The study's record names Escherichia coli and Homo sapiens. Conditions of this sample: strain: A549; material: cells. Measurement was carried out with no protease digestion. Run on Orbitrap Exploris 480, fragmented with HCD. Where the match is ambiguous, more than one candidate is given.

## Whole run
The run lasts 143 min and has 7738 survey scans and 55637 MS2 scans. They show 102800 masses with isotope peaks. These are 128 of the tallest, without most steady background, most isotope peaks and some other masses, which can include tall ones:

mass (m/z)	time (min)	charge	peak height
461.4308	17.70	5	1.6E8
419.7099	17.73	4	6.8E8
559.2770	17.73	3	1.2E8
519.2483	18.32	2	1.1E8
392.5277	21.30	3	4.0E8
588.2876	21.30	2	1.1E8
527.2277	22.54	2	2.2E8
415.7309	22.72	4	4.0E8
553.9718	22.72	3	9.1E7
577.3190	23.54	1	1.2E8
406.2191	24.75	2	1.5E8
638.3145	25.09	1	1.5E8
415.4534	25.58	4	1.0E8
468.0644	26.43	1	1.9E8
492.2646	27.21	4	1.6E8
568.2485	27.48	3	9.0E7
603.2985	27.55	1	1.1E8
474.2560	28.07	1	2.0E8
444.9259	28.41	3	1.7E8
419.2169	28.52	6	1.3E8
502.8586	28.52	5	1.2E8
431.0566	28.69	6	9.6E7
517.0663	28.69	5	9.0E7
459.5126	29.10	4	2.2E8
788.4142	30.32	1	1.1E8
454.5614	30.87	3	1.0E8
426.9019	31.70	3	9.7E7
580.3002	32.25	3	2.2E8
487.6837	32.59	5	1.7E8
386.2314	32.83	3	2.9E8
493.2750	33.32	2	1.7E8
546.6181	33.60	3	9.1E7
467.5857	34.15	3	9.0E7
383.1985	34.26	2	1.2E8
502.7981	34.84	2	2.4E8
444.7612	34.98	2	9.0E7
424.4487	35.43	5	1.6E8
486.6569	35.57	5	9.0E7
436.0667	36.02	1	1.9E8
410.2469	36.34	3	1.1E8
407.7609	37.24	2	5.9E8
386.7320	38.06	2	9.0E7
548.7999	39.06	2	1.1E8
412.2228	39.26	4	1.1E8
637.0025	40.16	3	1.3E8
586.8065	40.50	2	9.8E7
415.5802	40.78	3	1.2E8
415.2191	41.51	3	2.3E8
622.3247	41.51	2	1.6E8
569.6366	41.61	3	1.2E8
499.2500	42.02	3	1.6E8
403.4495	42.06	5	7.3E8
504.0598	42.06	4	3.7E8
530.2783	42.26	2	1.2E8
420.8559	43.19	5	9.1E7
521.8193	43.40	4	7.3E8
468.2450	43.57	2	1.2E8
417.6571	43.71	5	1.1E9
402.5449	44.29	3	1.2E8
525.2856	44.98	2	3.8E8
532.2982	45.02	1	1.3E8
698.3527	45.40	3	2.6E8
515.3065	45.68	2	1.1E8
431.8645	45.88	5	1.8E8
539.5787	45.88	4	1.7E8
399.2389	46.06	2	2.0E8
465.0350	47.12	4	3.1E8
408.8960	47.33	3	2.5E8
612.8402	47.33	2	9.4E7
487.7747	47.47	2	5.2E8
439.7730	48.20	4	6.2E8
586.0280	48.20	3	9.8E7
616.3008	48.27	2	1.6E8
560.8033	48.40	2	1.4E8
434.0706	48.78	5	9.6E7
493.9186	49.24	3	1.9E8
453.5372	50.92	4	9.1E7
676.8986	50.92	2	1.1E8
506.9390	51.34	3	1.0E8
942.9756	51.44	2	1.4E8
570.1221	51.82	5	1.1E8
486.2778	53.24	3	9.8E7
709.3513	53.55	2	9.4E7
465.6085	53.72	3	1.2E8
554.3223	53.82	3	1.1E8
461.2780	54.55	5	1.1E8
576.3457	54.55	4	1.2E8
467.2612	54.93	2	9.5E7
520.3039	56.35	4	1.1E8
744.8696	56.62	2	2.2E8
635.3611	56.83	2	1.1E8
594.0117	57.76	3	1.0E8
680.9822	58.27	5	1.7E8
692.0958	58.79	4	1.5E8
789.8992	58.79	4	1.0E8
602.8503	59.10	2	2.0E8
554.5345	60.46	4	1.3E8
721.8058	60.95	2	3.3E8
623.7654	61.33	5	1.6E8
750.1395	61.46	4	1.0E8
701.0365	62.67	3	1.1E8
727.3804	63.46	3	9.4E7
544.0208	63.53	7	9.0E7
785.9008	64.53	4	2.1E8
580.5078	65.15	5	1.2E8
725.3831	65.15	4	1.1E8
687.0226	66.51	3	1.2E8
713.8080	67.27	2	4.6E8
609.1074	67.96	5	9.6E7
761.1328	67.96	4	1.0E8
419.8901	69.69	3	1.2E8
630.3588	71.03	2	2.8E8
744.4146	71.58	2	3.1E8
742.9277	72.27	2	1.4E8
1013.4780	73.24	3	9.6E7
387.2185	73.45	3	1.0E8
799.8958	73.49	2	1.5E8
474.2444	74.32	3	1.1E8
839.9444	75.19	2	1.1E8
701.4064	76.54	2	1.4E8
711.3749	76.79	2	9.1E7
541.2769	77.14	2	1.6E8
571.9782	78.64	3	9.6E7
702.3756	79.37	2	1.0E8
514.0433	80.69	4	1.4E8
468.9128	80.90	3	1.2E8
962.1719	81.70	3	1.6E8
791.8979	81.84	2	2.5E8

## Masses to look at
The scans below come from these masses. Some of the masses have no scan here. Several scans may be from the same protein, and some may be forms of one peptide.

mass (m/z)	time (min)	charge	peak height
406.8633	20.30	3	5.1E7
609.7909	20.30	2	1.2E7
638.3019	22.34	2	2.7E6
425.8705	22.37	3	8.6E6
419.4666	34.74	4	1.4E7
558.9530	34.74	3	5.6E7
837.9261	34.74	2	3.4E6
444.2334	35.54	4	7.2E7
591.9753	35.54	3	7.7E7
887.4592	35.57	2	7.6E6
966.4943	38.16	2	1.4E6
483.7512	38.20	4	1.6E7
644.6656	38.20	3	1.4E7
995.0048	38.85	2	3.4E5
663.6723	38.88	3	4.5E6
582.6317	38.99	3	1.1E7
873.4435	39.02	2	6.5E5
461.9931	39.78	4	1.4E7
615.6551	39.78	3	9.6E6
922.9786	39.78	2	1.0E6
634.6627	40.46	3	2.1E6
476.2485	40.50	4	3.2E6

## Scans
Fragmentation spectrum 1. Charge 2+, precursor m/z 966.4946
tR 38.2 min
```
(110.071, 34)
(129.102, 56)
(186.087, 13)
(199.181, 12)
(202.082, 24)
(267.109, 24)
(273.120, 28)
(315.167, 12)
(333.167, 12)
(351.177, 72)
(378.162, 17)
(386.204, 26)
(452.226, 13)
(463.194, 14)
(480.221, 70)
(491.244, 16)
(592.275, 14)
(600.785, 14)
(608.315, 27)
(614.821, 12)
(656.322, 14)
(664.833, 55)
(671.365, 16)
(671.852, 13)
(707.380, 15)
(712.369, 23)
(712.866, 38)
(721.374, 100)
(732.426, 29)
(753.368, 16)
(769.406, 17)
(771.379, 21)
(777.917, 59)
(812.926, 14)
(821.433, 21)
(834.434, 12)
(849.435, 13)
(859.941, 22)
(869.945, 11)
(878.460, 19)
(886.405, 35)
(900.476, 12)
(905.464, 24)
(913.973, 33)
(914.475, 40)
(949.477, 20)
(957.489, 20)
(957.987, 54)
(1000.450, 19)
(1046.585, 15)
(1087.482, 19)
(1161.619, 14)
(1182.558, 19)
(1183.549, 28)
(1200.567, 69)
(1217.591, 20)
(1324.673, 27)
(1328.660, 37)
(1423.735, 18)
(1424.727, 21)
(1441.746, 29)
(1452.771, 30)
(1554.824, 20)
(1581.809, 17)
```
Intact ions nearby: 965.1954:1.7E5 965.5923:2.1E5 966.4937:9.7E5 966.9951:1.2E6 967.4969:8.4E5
Ranked matches:
1. VNHEKYDNSLKIISNAS (high)
Labelled peaks: 378.162 y4, 491.244 y5, 732.426 y7, 1046.585 y10, 1161.619 y11, 1324.673 y12, 1452.771 y13, 1581.809 y14, 859.941 y15^2+, 351.177 b3, 480.221 b4, 608.315 b5, 771.379 b6, 886.405 b7, 1000.450 b8, 1087.482 b9, 1200.567 b10, 600.785 b10^2+, 1328.660 b11, 664.833 b11^2+, 1441.746 b12, 721.374 b12^2+, 1554.824 b13, 777.917 b13^2+, 821.433 b14^2+, 878.460 b15^2+, 913.973 b16^2+, 273.120 y3-18, 333.167 b3-18, 463.194 b4-17, 753.368 b6-18, 1182.558 b10-18, 1183.549 b10-17, 592.275 b10-17^2+, 656.322 b11-17^2+, 1423.735 b12-18, 1424.727 b12-17, 712.369 b12-18^2+, 712.866 b12-17^2+, 769.406 b13-17^2+, 812.926 b14-17^2+, 869.945 b15-17^2+, 905.464 b16-17^2+, 452.226 a4, 957.489 p-18^2+, 957.987 p-17^2+, 186.087 internal-NA, 202.082 internal-NS, 267.109 internal-HE, 315.167 internal-NSL, 386.204 internal-ISNA, 110.071 imm(H), 914.475 b16^2+ isotope

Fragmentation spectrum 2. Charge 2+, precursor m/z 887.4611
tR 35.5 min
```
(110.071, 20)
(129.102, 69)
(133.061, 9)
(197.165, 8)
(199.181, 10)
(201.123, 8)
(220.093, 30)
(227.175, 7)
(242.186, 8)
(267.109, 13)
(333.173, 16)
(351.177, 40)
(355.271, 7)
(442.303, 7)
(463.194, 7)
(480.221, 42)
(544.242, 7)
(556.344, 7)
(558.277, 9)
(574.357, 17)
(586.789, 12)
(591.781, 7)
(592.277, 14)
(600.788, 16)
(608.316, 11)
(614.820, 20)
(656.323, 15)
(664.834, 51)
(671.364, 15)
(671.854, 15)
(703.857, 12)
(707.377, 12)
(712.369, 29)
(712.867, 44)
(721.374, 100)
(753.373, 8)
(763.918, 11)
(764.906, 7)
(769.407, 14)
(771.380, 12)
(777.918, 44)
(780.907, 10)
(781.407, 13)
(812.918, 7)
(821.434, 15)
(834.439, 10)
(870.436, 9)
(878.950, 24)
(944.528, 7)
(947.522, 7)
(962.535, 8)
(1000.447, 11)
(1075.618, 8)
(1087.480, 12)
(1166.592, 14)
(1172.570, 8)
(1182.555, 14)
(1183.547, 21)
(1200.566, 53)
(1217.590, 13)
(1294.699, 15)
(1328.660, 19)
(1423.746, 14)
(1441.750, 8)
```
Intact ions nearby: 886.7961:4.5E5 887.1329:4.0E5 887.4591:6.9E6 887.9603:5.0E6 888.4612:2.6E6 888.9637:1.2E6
Relative to scan 1, the neutral mass is about 158.07 Da lighter. The peaks in common include that scan's b10, b10^2+, b11, b11^2+, b12, b12^2+, b13^2+ and b14^2+. Moved by the same mass: scan 1's y4 to 220.093 (y2 here), y5 to 333.173 (y3 here), y7 to 574.357 (y5 here), y13 to 1294.699 (y11 here), y14 to 1423.746 (y12 here).
Ranked matches:
1. VNHEKYDNSLKIISN (high)
Labelled peaks: 133.061 y1, 220.093 y2, 333.173 y3, 574.357 y5, 1294.699 y11, 1423.746 y12, 712.369 y12^2+, 780.907 y13^2+, 351.177 b3, 480.221 b4, 608.316 b5, 771.380 b6, 1000.447 b8, 1087.480 b9, 544.242 b9^2+, 1200.566 b10, 600.788 b10^2+, 1328.660 b11, 664.834 b11^2+, 1441.750 b12, 721.374 b12^2+, 777.918 b13^2+, 821.434 b14^2+, 556.344 y5-18, 703.857 y12-17^2+, 463.194 b4-17, 753.373 b6-18, 1182.555 b10-18, 1183.547 b10-17, 591.781 b10-18^2+, 592.277 b10-17^2+, 656.323 b11-17^2+, 712.867 b12-17^2+, 769.407 b13-17^2+, 812.918 b14-17^2+, 1172.570 a10, 878.950 p-17^2+, 199.181 internal-II-28, 201.123 internal-SL, 227.175 internal-II, 242.186 internal-LK, 267.109 internal-HE, 355.271 internal-LKI, 442.303 internal-SLKI, 110.071 imm(H), 781.407 y13^2+ isotope

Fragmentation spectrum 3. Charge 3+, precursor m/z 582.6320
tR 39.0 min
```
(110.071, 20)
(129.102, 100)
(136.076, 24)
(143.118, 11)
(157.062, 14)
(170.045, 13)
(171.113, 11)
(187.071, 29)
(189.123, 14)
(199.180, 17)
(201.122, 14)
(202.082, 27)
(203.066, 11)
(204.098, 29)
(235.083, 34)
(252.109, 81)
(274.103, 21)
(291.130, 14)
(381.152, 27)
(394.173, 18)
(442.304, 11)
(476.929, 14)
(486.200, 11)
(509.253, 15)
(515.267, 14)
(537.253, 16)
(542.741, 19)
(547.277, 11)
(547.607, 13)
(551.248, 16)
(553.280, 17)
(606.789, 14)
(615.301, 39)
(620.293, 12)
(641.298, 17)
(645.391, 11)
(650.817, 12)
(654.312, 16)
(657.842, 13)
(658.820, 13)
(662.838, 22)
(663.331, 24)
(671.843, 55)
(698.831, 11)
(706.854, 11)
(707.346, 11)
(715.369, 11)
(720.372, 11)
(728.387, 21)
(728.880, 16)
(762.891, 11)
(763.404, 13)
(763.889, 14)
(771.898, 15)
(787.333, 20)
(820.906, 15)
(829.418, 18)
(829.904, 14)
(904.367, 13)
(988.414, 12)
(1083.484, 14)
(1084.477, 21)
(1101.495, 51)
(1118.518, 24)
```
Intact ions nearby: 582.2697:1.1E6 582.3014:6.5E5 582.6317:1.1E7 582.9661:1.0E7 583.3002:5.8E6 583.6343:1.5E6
Ranked matches:
1. NHEKYDNSLKIISNA (high)
Labelled peaks: 204.098 y2, 291.130 y3, 645.391 y6, 252.109 b2, 381.152 b3, 509.253 b4, 787.333 b6, 394.173 b6^2+, 988.414 b8, 1101.495 b9, 551.248 b9^2+, 615.301 b10^2+, 671.843 b11^2+, 728.387 b12^2+, 771.898 b13^2+, 187.071 y2-17, 274.103 y3-17, 235.083 b2-17, 486.200 b8-17^2+, 1083.484 b9-18, 1084.477 b9-17, 542.741 b9-17^2+, 606.789 b10-17^2+, 662.838 b11-18^2+, 663.331 b11-17^2+, 762.891 b13-18^2+, 201.122 internal-SL, 202.082 internal-NS, 442.304 internal-SLKI, 110.071 imm(H), 136.076 imm(Y)

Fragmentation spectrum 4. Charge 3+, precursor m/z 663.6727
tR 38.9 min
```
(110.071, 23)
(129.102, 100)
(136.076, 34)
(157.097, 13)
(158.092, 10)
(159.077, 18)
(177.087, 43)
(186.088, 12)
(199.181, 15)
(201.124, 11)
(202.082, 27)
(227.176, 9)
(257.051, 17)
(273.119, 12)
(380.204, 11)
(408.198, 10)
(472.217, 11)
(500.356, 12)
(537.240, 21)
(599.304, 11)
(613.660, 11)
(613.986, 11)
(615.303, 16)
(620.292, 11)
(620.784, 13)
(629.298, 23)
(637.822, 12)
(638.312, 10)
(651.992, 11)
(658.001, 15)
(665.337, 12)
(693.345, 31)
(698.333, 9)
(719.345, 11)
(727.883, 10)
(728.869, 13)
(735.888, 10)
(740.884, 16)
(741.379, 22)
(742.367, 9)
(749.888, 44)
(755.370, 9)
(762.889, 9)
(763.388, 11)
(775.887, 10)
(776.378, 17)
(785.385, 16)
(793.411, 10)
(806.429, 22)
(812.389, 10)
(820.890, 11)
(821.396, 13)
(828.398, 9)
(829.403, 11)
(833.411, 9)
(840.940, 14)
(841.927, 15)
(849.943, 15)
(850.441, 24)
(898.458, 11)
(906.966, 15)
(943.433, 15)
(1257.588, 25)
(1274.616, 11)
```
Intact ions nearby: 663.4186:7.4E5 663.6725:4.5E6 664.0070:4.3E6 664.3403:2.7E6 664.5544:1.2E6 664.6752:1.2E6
Against scan 1, this peptide measures about 57.02 Da heavier. Shifted by that mass: that scan's b3 to 408.198 (b4 here), b4 to 537.240 (b5 here), b5 to 665.337 (b6 here), b6 to 828.398 (b7 here), b7 to 943.433 (b8 here).
Ranked matches:
1. GVNHEKYDNSLKIISNAS (high)
Labelled peaks: 177.087 y2, 157.097 b2, 408.198 b4, 537.240 b5, 665.337 b6, 828.398 b7, 943.433 b8, 472.217 b8^2+, 1257.588 b11, 629.298 b11^2+, 693.345 b12^2+, 749.888 b13^2+, 806.429 b14^2+, 849.943 b15^2+, 906.966 b16^2+, 159.077 y2-18, 273.119 y3-18, 620.292 b11-18^2+, 620.784 b11-17^2+, 740.884 b13-18^2+, 741.379 b13-17^2+, 840.940 b15-18^2+, 898.458 b16-17^2+, 129.102 a2, 380.204 a4, 658.001 p-17^3+, 158.092 internal-NA-28, 186.088 internal-NA, 199.181 internal-II-28, 201.124 internal-SL, 202.082 internal-NS, 227.176 internal-II, 110.071 imm(H), 136.076 imm(Y), 850.441 b15^2+ isotope

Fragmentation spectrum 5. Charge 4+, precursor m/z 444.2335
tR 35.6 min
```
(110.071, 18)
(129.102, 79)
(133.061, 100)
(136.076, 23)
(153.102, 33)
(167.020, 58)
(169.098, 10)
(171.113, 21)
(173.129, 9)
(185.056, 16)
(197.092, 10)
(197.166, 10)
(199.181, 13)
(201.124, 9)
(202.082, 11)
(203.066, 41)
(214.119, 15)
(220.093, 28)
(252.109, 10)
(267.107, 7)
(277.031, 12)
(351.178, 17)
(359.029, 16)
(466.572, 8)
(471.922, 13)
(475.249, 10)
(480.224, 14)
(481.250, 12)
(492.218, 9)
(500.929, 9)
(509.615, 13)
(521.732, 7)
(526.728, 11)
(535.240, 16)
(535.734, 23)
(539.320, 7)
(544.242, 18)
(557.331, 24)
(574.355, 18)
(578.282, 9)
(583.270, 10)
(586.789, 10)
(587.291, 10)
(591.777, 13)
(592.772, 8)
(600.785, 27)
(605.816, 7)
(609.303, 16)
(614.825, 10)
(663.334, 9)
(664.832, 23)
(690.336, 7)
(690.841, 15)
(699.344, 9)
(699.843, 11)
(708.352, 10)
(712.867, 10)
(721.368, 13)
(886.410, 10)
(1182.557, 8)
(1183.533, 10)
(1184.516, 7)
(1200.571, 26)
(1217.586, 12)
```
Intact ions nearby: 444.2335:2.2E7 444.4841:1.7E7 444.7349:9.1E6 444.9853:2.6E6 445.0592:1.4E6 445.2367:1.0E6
Same neutral mass as scan 2, at another charge and at about the same time. Shared peaks include scan 2's b9^2+, b10, b10^2+, b11^2+, b12^2+, y1, y2 and y5.
Ranked matches:
1. VNHEKYDNSLKIISN (high)
Labelled peaks: 133.061 y1, 220.093 y2, 574.355 y5, 475.249 y12^3+, 214.119 b2, 351.178 b3, 480.224 b4, 886.410 b7, 544.242 b9^2+, 1200.571 b10, 600.785 b10^2+, 664.832 b11^2+, 721.368 b12^2+, 481.250 b12^3+, 202.082 y2-18, 203.066 y2-17, 557.331 y5-17, 197.092 b2-17, 492.218 b8-17^2+, 535.240 b9-18^2+, 535.734 b9-17^2+, 1182.557 b10-18, 1183.533 b10-17, 591.777 b10-18^2+, 712.867 b12-17^2+, 173.129 internal-SL-28, 201.124 internal-SL, 252.109 internal-NH, 267.107 internal-HE, 110.071 imm(H), 136.076 imm(Y)

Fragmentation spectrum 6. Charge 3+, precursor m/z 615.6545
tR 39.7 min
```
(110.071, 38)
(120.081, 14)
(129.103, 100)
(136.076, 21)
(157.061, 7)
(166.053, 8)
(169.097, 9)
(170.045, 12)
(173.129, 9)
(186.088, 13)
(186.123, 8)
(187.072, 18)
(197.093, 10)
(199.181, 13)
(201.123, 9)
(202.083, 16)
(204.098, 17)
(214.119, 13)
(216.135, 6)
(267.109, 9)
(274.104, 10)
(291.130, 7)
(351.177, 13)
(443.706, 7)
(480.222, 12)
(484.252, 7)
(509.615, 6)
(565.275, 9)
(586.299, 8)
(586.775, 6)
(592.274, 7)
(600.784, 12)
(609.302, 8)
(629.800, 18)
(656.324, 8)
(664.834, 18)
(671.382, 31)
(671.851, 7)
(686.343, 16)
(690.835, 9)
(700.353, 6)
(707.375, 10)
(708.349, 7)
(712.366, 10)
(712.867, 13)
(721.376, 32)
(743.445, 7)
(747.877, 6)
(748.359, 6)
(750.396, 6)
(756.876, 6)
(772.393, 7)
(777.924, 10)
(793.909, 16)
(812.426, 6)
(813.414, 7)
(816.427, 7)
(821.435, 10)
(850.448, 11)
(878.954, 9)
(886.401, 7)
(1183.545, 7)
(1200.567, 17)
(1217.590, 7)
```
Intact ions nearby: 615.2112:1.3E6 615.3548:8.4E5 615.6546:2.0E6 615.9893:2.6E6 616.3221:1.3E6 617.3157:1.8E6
Compared with scan 2, this peptide measures about 71.03 Da heavier. The peaks in common include that scan's b3, b4, b10, b10^2+, b11^2+, b12^2+, b13^2+ and b14^2+. Shifted by that mass, divided by the ion's charge: scan 2's y1 to 204.098 (y2 here), y2 to 291.130 (y3 here), y13^2+ to 816.427 (y14^2+ here).
Ranked matches:
1. VNHEKYDNSLKIISNA (high)
Labelled peaks: 204.098 y2, 291.130 y3, 816.427 y14^2+, 214.119 b2, 351.177 b3, 480.222 b4, 886.401 b7, 443.706 b7^2+, 1200.567 b10, 600.784 b10^2+, 664.834 b11^2+, 721.376 b12^2+, 777.924 b13^2+, 821.435 b14^2+, 186.088 y2-18, 187.072 y2-17, 274.104 y3-17, 197.093 b2-17, 1183.545 b10-17, 592.274 b10-17^2+, 656.324 b11-17^2+, 712.366 b12-18^2+, 712.867 b12-17^2+, 812.426 b14-18^2+, 186.123 a2, 173.129 internal-SL-28, 201.123 internal-SL, 202.083 internal-NS, 267.109 internal-HE, 110.071 imm(H), 136.076 imm(Y)

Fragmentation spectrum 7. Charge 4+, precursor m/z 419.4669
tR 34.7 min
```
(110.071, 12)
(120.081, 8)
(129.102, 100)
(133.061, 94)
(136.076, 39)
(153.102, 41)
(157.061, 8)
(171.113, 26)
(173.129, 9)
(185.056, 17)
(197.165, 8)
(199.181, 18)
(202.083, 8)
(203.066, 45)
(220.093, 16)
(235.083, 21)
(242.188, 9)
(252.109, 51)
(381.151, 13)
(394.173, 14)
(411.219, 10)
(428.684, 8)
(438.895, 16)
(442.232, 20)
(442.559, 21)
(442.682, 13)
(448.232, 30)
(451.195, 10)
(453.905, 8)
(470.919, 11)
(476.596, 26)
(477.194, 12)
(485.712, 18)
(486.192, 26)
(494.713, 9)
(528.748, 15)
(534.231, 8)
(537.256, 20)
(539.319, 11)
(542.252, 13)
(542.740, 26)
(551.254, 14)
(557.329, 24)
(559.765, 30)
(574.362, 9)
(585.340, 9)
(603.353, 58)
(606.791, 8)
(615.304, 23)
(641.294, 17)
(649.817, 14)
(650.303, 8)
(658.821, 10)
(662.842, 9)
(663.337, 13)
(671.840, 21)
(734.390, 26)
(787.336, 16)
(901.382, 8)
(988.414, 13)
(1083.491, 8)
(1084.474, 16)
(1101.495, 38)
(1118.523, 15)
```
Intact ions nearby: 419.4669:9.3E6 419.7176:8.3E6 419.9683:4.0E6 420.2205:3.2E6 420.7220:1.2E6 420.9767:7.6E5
Against scan 3, this peptide measures about 71.04 Da lighter. Recurring here: that scan's b3, b6, b6^2+, b8, b9, b9^2+, b10^2+ and b11^2+. Moved by the same mass: scan 3's y2 to 133.061 (y1 here), y3 to 220.093 (y2 here), y6 to 574.362 (y5 here).
Ranked matches:
1. NHEKYDNSLKIISN (high)
Labelled peaks: 133.061 y1, 220.093 y2, 574.362 y5, 252.109 b2, 381.151 b3, 787.336 b6, 394.173 b6^2+, 901.382 b7, 451.195 b7^2+, 988.414 b8, 494.713 b8^2+, 1101.495 b9, 551.254 b9^2+, 615.304 b10^2+, 671.840 b11^2+, 448.232 b11^3+, 202.083 y2-18, 203.066 y2-17, 557.329 y5-17, 235.083 b2-17, 442.682 b7-17^2+, 485.712 b8-18^2+, 486.192 b8-17^2+, 1083.491 b9-18, 1084.474 b9-17, 542.252 b9-18^2+, 542.740 b9-17^2+, 606.791 b10-17^2+, 662.842 b11-18^2+, 663.337 b11-17^2+, 242.188 internal-LK, 110.071 imm(H), 136.076 imm(Y)

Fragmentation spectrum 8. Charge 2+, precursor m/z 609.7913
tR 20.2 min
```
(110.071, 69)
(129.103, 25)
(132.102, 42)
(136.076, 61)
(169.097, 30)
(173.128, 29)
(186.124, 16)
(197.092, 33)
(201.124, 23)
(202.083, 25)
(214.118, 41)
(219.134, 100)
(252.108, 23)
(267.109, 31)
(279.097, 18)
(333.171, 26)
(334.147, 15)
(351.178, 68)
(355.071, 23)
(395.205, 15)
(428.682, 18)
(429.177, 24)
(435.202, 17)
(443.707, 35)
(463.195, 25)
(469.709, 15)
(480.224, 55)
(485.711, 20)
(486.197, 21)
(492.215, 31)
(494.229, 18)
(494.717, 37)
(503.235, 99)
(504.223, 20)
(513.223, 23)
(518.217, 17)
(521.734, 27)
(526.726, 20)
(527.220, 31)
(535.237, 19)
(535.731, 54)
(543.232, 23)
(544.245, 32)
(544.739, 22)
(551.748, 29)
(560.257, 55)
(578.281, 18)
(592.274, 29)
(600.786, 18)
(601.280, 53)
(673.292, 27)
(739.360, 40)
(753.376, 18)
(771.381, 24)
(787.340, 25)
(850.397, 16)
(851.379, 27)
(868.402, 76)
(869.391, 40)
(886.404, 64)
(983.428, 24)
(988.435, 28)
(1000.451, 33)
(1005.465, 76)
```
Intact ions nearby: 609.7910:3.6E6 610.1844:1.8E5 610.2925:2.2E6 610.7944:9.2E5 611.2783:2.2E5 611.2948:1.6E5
Compared with scan 5, the neutral mass is about 555.34 Da lighter. Recurring here: that scan's b2, b3, b4, b7 and b9^2+. Shifted by that mass, divided by the ion's charge: that scan's b12^2+ to 443.707 (b7^2+ here).
Ranked matches:
1. VNHEKYDNSL (high)
Labelled peaks: 132.102 y1, 219.134 y2, 739.360 y6, 868.402 y7, 1005.465 y8, 503.235 y8^2+, 560.257 y9^2+, 214.118 b2, 351.178 b3, 480.224 b4, 771.381 b6, 886.404 b7, 443.707 b7^2+, 1000.451 b8, 544.245 b9^2+, 201.124 y2-18, 850.397 y7-18, 851.379 y7-17, 988.435 y8-17, 494.229 y8-18^2+, 494.717 y8-17^2+, 551.748 y9-17^2+, 197.092 b2-17, 334.147 b3-17, 463.195 b4-17, 983.428 b8-17, 492.215 b8-17^2+, 535.237 b9-18^2+, 535.731 b9-17^2+, 186.124 a2, 600.786 p-18^2+, 601.280 p-17^2+, 202.083 internal-NS, 252.108 internal-NH, 267.109 internal-HE, 279.097 internal-YD, 395.205 internal-HEK, 110.071 imm(H), 136.076 imm(Y)

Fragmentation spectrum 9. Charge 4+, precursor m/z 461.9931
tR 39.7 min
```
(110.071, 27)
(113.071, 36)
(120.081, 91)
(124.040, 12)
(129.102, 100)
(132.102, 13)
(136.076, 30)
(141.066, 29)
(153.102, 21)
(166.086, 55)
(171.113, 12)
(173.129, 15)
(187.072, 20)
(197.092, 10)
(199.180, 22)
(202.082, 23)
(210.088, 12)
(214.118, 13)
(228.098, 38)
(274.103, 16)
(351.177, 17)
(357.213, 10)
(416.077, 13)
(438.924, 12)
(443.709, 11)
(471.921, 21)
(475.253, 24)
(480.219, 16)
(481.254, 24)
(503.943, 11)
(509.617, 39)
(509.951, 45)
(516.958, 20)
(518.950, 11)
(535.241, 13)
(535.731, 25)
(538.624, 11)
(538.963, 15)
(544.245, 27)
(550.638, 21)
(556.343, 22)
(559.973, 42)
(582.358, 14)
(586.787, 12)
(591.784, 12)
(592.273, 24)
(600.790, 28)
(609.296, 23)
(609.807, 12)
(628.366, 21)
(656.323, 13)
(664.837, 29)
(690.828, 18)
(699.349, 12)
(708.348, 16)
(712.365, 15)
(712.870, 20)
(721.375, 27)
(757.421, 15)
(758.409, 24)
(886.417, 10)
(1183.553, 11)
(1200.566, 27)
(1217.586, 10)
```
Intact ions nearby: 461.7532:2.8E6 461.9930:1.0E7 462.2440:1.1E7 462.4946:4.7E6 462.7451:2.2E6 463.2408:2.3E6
Same neutral mass as scan 6, at another charge and at about the same time. Recurring here: that scan's b3, b4, b7, b7^2+, b10, b10^2+, b11^2+ and b12^2+.
Ranked matches:
1. VNHEKYDNSLKIISNA (high)
Labelled peaks: 214.118 b2, 351.177 b3, 480.219 b4, 886.417 b7, 443.709 b7^2+, 544.245 b9^2+, 1200.566 b10, 600.790 b10^2+, 664.837 b11^2+, 721.375 b12^2+, 481.254 b12^3+, 518.950 b13^3+, 187.072 y2-17, 274.103 y3-17, 628.366 y6-17, 197.092 b2-17, 535.241 b9-18^2+, 535.731 b9-17^2+, 1183.553 b10-17, 591.784 b10-18^2+, 592.273 b10-17^2+, 656.323 b11-17^2+, 712.365 b12-18^2+, 712.870 b12-17^2+, 110.071 imm(H), 136.076 imm(Y)

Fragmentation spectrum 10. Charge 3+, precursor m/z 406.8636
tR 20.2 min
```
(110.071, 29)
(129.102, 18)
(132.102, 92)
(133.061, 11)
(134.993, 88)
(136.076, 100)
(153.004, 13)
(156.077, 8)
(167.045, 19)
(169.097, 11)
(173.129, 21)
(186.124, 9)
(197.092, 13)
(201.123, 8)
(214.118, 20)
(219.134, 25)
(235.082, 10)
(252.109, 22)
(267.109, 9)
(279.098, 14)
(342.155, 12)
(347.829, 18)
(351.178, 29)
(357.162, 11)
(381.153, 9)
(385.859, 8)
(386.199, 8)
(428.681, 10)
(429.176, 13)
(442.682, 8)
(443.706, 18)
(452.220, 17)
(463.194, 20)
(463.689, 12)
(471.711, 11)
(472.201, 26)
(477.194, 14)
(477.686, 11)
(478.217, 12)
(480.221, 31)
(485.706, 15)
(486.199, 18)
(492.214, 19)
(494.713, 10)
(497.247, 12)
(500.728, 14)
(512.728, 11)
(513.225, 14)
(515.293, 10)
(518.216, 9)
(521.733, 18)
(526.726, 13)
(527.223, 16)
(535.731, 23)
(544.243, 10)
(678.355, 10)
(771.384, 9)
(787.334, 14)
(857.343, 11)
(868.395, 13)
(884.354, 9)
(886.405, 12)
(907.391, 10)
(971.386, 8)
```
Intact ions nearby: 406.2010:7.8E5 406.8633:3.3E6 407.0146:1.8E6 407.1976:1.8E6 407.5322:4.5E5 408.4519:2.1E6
The same neutral mass as scan 8, at another charge and at about the same time. The peaks in common include that scan's b3, b4, b6, b7, b7^2+, b9^2+, y1 and y2.
Ranked matches:
1. VNHEKYDNSL (high)
Labelled peaks: 132.102 y1, 219.134 y2, 214.118 b2, 351.178 b3, 480.221 b4, 771.384 b6, 886.405 b7, 443.706 b7^2+, 500.728 b8^2+, 544.243 b9^2+, 201.123 y2-18, 197.092 b2-17, 463.194 b4-17, 492.214 b8-17^2+, 535.731 b9-17^2+, 186.124 a2, 252.109 internal-NH, 267.109 internal-HE, 279.098 internal-YD, 381.153 internal-NHE, 110.071 imm(H), 136.076 imm(Y)

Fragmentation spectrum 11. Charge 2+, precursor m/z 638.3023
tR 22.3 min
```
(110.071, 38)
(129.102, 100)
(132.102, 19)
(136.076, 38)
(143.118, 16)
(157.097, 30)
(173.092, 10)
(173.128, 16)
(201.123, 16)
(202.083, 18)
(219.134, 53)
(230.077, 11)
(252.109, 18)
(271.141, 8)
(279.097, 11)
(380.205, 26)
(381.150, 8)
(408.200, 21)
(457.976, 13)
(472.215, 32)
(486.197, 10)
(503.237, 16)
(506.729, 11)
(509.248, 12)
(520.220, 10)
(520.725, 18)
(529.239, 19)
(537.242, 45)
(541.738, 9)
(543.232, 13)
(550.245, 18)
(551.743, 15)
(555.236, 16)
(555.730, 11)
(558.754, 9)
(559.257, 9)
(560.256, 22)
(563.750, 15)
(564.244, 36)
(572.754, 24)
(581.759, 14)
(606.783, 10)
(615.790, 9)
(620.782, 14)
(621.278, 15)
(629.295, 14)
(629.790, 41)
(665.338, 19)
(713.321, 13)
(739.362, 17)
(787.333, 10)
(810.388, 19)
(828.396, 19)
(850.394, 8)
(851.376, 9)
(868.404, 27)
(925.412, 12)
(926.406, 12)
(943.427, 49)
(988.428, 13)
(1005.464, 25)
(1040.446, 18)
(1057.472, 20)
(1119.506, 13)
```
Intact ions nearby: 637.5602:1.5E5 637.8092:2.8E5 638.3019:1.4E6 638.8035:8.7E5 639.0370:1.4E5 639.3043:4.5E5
Against scan 10, the neutral mass is about 57.02 Da heavier. The peaks in common include scan 10's y1 and y2. Shifted by that mass: scan 10's b2 to 271.141 (b3 here), b3 to 408.200 (b4 here), b4 to 537.242 (b5 here), b6 to 828.396 (b7 here), b7 to 943.427 (b8 here).
Ranked matches:
1. GVNHEKYDNSL (high)
Labelled peaks: 132.102 y1, 219.134 y2, 739.362 y6, 868.404 y7, 1005.464 y8, 503.237 y8^2+, 1119.506 y9, 560.256 y9^2+, 157.097 b2, 271.141 b3, 408.200 b4, 537.242 b5, 665.338 b6, 828.396 b7, 943.427 b8, 472.215 b8^2+, 1057.472 b9, 529.239 b9^2+, 572.754 b10^2+, 201.123 y2-18, 850.394 y7-18, 851.376 y7-17, 551.743 y9-17^2+, 520.220 b5-17, 810.388 b7-18, 925.412 b8-18, 926.406 b8-17, 1040.446 b9-17, 520.725 b9-17^2+, 563.750 b10-18^2+, 564.244 b10-17^2+, 129.102 a2, 380.205 a4, 509.248 a5, 629.295 p-18^2+, 629.790 p-17^2+, 202.083 internal-NS, 230.077 internal-DN, 252.109 internal-NH, 279.097 internal-YD, 381.150 internal-NHE, 110.071 imm(H), 136.076 imm(Y)

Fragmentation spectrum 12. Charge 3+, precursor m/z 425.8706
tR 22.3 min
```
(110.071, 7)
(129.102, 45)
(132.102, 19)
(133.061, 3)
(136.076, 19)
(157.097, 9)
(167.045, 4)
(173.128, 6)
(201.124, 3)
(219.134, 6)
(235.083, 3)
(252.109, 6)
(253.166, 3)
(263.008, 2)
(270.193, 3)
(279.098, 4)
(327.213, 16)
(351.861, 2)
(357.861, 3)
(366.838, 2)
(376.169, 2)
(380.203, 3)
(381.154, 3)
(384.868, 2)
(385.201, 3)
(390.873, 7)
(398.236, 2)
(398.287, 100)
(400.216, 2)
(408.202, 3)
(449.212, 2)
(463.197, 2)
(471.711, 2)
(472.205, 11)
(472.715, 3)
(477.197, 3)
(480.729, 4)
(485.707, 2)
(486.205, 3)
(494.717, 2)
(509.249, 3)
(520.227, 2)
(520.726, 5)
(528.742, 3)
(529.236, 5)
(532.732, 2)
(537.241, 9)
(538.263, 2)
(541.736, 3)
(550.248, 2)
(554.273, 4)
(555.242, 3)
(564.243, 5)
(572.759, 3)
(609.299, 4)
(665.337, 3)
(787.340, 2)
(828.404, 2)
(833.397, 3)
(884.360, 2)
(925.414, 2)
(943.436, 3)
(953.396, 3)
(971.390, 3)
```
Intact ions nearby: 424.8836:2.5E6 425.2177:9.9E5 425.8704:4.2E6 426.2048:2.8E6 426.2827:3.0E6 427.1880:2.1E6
Same neutral mass as scan 11, in a different charge state and at about the same time. The peaks in common include that scan's b5, b6, b7, b8, b9^2+, b10^2+, y1 and y2.
Ranked matches:
1. GVNHEKYDNSL (high)
Labelled peaks: 132.102 y1, 219.134 y2, 157.097 b2, 408.202 b4, 537.241 b5, 665.337 b6, 828.404 b7, 943.436 b8, 529.236 b9^2+, 572.759 b10^2+, 201.124 y2-18, 494.717 y8-17^2+, 925.414 b8-18, 520.227 b9-18^2+, 520.726 b9-17^2+, 564.243 b10-17^2+, 129.102 a2, 380.203 a4, 509.249 a5, 381.154 internal-NHE, 110.071 imm(H), 136.076 imm(Y)

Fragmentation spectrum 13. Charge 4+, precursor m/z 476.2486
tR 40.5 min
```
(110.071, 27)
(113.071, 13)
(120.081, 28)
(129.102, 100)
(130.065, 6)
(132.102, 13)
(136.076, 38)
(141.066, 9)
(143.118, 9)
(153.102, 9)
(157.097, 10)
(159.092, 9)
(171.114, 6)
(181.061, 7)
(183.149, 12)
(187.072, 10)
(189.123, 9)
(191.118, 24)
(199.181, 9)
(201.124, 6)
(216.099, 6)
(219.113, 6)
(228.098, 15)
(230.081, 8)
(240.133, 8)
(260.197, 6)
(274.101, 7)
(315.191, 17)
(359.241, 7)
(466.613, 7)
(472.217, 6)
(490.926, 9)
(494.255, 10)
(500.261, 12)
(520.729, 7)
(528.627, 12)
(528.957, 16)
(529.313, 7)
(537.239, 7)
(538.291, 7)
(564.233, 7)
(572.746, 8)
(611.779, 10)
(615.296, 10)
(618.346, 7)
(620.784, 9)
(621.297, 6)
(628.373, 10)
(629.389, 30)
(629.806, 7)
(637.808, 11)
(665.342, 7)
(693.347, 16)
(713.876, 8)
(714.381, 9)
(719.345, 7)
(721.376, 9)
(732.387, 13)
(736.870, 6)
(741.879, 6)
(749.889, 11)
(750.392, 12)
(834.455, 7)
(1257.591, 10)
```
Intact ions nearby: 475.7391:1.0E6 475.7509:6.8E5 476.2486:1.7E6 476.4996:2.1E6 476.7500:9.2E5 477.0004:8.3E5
Against scan 9, the neutral mass is about 57.02 Da heavier. Shifted by that mass, divided by the ion's charge: that scan's b4 to 537.239 (b5 here), b7^2+ to 472.217 (b8^2+ here), b9^2+ to 572.746 (b10^2+ here), b10 to 1257.591 (b11 here), b11^2+ to 693.347 (b12^2+ here).
Ranked matches:
1. GVNHEKYDNSLKIISNA (high)
Labelled peaks: 157.097 b2, 537.239 b5, 665.342 b6, 472.217 b8^2+, 572.746 b10^2+, 1257.591 b11, 693.347 b12^2+, 749.889 b13^2+, 500.261 b13^3+, 187.072 y2-17, 274.101 y3-17, 628.373 y6-17, 520.729 b9-17^2+, 564.233 b10-17^2+, 620.784 b11-17^2+, 129.102 a2, 110.071 imm(H), 136.076 imm(Y), 750.392 b13^2+ isotope

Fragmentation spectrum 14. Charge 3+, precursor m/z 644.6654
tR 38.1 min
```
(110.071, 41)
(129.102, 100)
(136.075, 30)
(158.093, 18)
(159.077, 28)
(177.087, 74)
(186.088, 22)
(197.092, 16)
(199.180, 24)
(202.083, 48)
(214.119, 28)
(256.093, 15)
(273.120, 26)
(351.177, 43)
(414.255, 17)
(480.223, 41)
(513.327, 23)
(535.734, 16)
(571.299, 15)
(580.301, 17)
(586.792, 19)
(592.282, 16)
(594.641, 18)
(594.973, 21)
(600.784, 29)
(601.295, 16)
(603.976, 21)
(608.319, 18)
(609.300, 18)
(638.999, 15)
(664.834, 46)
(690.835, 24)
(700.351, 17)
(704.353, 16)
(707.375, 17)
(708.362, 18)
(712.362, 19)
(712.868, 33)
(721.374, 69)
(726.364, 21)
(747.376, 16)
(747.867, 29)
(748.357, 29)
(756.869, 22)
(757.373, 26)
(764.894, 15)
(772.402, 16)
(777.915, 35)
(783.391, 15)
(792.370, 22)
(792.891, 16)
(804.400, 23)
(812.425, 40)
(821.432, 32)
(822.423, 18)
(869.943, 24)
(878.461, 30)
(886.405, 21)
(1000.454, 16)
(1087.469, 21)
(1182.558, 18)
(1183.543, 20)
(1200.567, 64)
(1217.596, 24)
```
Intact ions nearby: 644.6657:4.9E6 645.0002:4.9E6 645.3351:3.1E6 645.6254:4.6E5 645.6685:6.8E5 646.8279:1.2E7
The same neutral mass as scan 1, in a different charge state and at about the same time. Shared peaks include that scan's b9, b10, b10^2+, b11^2+, b12^2+, b13^2+, b14^2+ and b15^2+.
Ranked matches:
1. VNHEKYDNSLKIISNAS (high)
Labelled peaks: 177.087 y2, 214.119 b2, 351.177 b3, 480.223 b4, 608.319 b5, 886.405 b7, 1000.454 b8, 1087.469 b9, 1200.567 b10, 600.784 b10^2+, 664.834 b11^2+, 721.374 b12^2+, 777.915 b13^2+, 821.432 b14^2+, 878.461 b15^2+, 159.077 y2-18, 273.120 y3-18, 414.255 y8-18^2+, 197.092 b2-17, 535.734 b9-17^2+, 1182.558 b10-18, 1183.543 b10-17, 592.282 b10-17^2+, 712.362 b12-18^2+, 712.868 b12-17^2+, 812.425 b14-18^2+, 869.943 b15-17^2+, 638.999 p-17^3+, 158.093 internal-NA-28, 186.088 internal-NA, 202.083 internal-NS, 110.071 imm(H), 136.075 imm(Y)

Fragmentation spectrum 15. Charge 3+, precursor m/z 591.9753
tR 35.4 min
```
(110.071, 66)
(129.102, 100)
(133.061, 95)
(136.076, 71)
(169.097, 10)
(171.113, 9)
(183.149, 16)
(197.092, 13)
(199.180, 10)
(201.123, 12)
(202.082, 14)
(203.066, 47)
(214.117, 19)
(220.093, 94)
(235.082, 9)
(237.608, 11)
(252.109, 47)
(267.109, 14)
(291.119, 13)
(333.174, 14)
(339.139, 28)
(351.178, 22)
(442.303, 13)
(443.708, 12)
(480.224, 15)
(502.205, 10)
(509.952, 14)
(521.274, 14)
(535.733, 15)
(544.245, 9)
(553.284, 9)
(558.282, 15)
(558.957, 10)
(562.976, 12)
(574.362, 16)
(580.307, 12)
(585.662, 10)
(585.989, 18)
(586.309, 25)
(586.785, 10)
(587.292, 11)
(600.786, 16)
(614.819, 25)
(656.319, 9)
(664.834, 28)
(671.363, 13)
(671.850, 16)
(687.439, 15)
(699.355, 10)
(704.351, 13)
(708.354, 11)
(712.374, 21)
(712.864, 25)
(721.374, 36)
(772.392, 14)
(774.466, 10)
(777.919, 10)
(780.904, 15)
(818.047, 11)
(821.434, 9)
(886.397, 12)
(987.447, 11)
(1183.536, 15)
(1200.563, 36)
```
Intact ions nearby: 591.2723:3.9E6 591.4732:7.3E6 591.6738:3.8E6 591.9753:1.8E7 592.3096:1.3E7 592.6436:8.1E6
Same neutral mass as scan 5, at another charge and at about the same time. The peaks in common include that scan's b9^2+, b10, b10^2+, b11^2+, b12^2+, y1, y2 and y5.
Ranked matches:
1. VNHEKYDNSLKIISN (high)
Labelled peaks: 133.061 y1, 220.093 y2, 333.174 y3, 574.362 y5, 687.439 y6, 774.466 y7, 712.374 y12^2+, 780.904 y13^2+, 558.957 y14^3+, 214.117 b2, 351.178 b3, 480.224 b4, 886.397 b7, 443.708 b7^2+, 544.245 b9^2+, 1200.563 b10, 600.786 b10^2+, 664.834 b11^2+, 721.374 b12^2+, 777.919 b13^2+, 821.434 b14^2+, 202.082 y2-18, 203.066 y2-17, 772.392 y13-17^2+, 197.092 b2-17, 535.733 b9-17^2+, 1183.536 b10-17, 656.319 b11-17^2+, 712.864 b12-17^2+, 201.123 internal-SL, 252.109 internal-NH, 267.109 internal-HE, 442.303 internal-SLKI, 110.071 imm(H), 136.076 imm(Y)

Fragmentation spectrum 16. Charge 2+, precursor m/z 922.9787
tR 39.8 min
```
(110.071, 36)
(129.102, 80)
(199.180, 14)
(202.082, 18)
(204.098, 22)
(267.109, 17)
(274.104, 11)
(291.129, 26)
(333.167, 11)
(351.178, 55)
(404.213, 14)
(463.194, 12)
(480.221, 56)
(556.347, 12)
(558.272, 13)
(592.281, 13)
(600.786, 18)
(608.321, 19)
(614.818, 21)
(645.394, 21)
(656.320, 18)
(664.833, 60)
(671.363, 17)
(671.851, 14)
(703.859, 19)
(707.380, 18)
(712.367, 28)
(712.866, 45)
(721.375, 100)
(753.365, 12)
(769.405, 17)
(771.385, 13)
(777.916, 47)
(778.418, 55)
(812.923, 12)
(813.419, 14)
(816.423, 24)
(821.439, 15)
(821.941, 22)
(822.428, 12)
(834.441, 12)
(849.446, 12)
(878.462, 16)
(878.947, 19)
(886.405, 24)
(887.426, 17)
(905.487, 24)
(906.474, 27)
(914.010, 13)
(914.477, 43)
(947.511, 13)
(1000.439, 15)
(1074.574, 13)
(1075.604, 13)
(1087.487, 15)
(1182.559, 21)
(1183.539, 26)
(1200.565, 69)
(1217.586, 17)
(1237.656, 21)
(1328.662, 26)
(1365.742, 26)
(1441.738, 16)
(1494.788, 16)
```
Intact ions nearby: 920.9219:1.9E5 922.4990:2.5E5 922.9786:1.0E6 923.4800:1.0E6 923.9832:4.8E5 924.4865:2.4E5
The same neutral mass as scan 9, in a different charge state and at about the same time. The peaks in common include that scan's b3, b4, b7, b10, b10^2+, b11^2+ and b12^2+.
Ranked matches:
1. VNHEKYDNSLKIISNA (high)
Labelled peaks: 204.098 y2, 291.129 y3, 404.213 y4, 645.394 y6, 1074.574 y10, 1237.656 y11, 1365.742 y12, 1494.788 y13, 816.423 y14^2+, 351.178 b3, 480.221 b4, 608.321 b5, 771.385 b6, 886.405 b7, 1000.439 b8, 1087.487 b9, 1200.565 b10, 600.786 b10^2+, 1328.662 b11, 664.833 b11^2+, 1441.738 b12, 721.375 b12^2+, 777.916 b13^2+, 821.439 b14^2+, 878.462 b15^2+, 274.104 y3-17, 333.167 b3-18, 463.194 b4-17, 753.365 b6-18, 1182.559 b10-18, 1183.539 b10-17, 592.281 b10-17^2+, 656.320 b11-17^2+, 712.367 b12-18^2+, 712.866 b12-17^2+, 769.405 b13-17^2+, 812.923 b14-17^2+, 914.477 p-17^2+, 202.082 internal-NS, 267.109 internal-HE, 110.071 imm(H), 778.418 b13^2+ isotope, 813.419 b14-17^2+ isotope, 821.941 b14^2+ isotope

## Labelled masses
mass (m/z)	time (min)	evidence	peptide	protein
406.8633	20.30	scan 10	VNHEKYDNSL	GAPDH
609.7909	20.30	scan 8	VNHEKYDNSL	GAPDH
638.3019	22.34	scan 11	GVNHEKYDNSL	GAPDH
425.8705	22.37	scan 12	GVNHEKYDNSL	GAPDH
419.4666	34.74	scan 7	NHEKYDNSLKIISN	GAPDH
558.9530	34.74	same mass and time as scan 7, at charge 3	NHEKYDNSLKIISN	GAPDH
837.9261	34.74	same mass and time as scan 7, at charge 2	NHEKYDNSLKIISN	GAPDH
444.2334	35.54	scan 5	VNHEKYDNSLKIISN	GAPDH
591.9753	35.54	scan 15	VNHEKYDNSLKIISN	GAPDH
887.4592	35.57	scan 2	VNHEKYDNSLKIISN	GAPDH
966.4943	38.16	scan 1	VNHEKYDNSLKIISNAS	GAPDH
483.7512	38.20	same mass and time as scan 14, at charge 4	VNHEKYDNSLKIISNAS	GAPDH
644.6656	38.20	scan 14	VNHEKYDNSLKIISNAS	GAPDH
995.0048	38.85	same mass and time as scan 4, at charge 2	GVNHEKYDNSLKIISNAS	GAPDH
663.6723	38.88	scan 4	GVNHEKYDNSLKIISNAS	GAPDH
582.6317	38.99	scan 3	NHEKYDNSLKIISNA	GAPDH
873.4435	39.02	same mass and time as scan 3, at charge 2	NHEKYDNSLKIISNA	GAPDH
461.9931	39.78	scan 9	VNHEKYDNSLKIISNA	GAPDH
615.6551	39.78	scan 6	VNHEKYDNSLKIISNA	GAPDH
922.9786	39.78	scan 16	VNHEKYDNSLKIISNA	GAPDH
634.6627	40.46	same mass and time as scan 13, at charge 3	GVNHEKYDNSLKIISNA	GAPDH
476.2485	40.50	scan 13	GVNHEKYDNSLKIISNA	GAPDH

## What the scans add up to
- Scans 1, 2, 3, 4, 5, 6, 7, 8, 9, 10, 11, 12, 13, 14, 15 and 16: 9 peptides of Glyceraldehyde-3-phosphate dehydrogenase (GAPDH, P04406). These scans cover residues 134-151 of its 335 residues.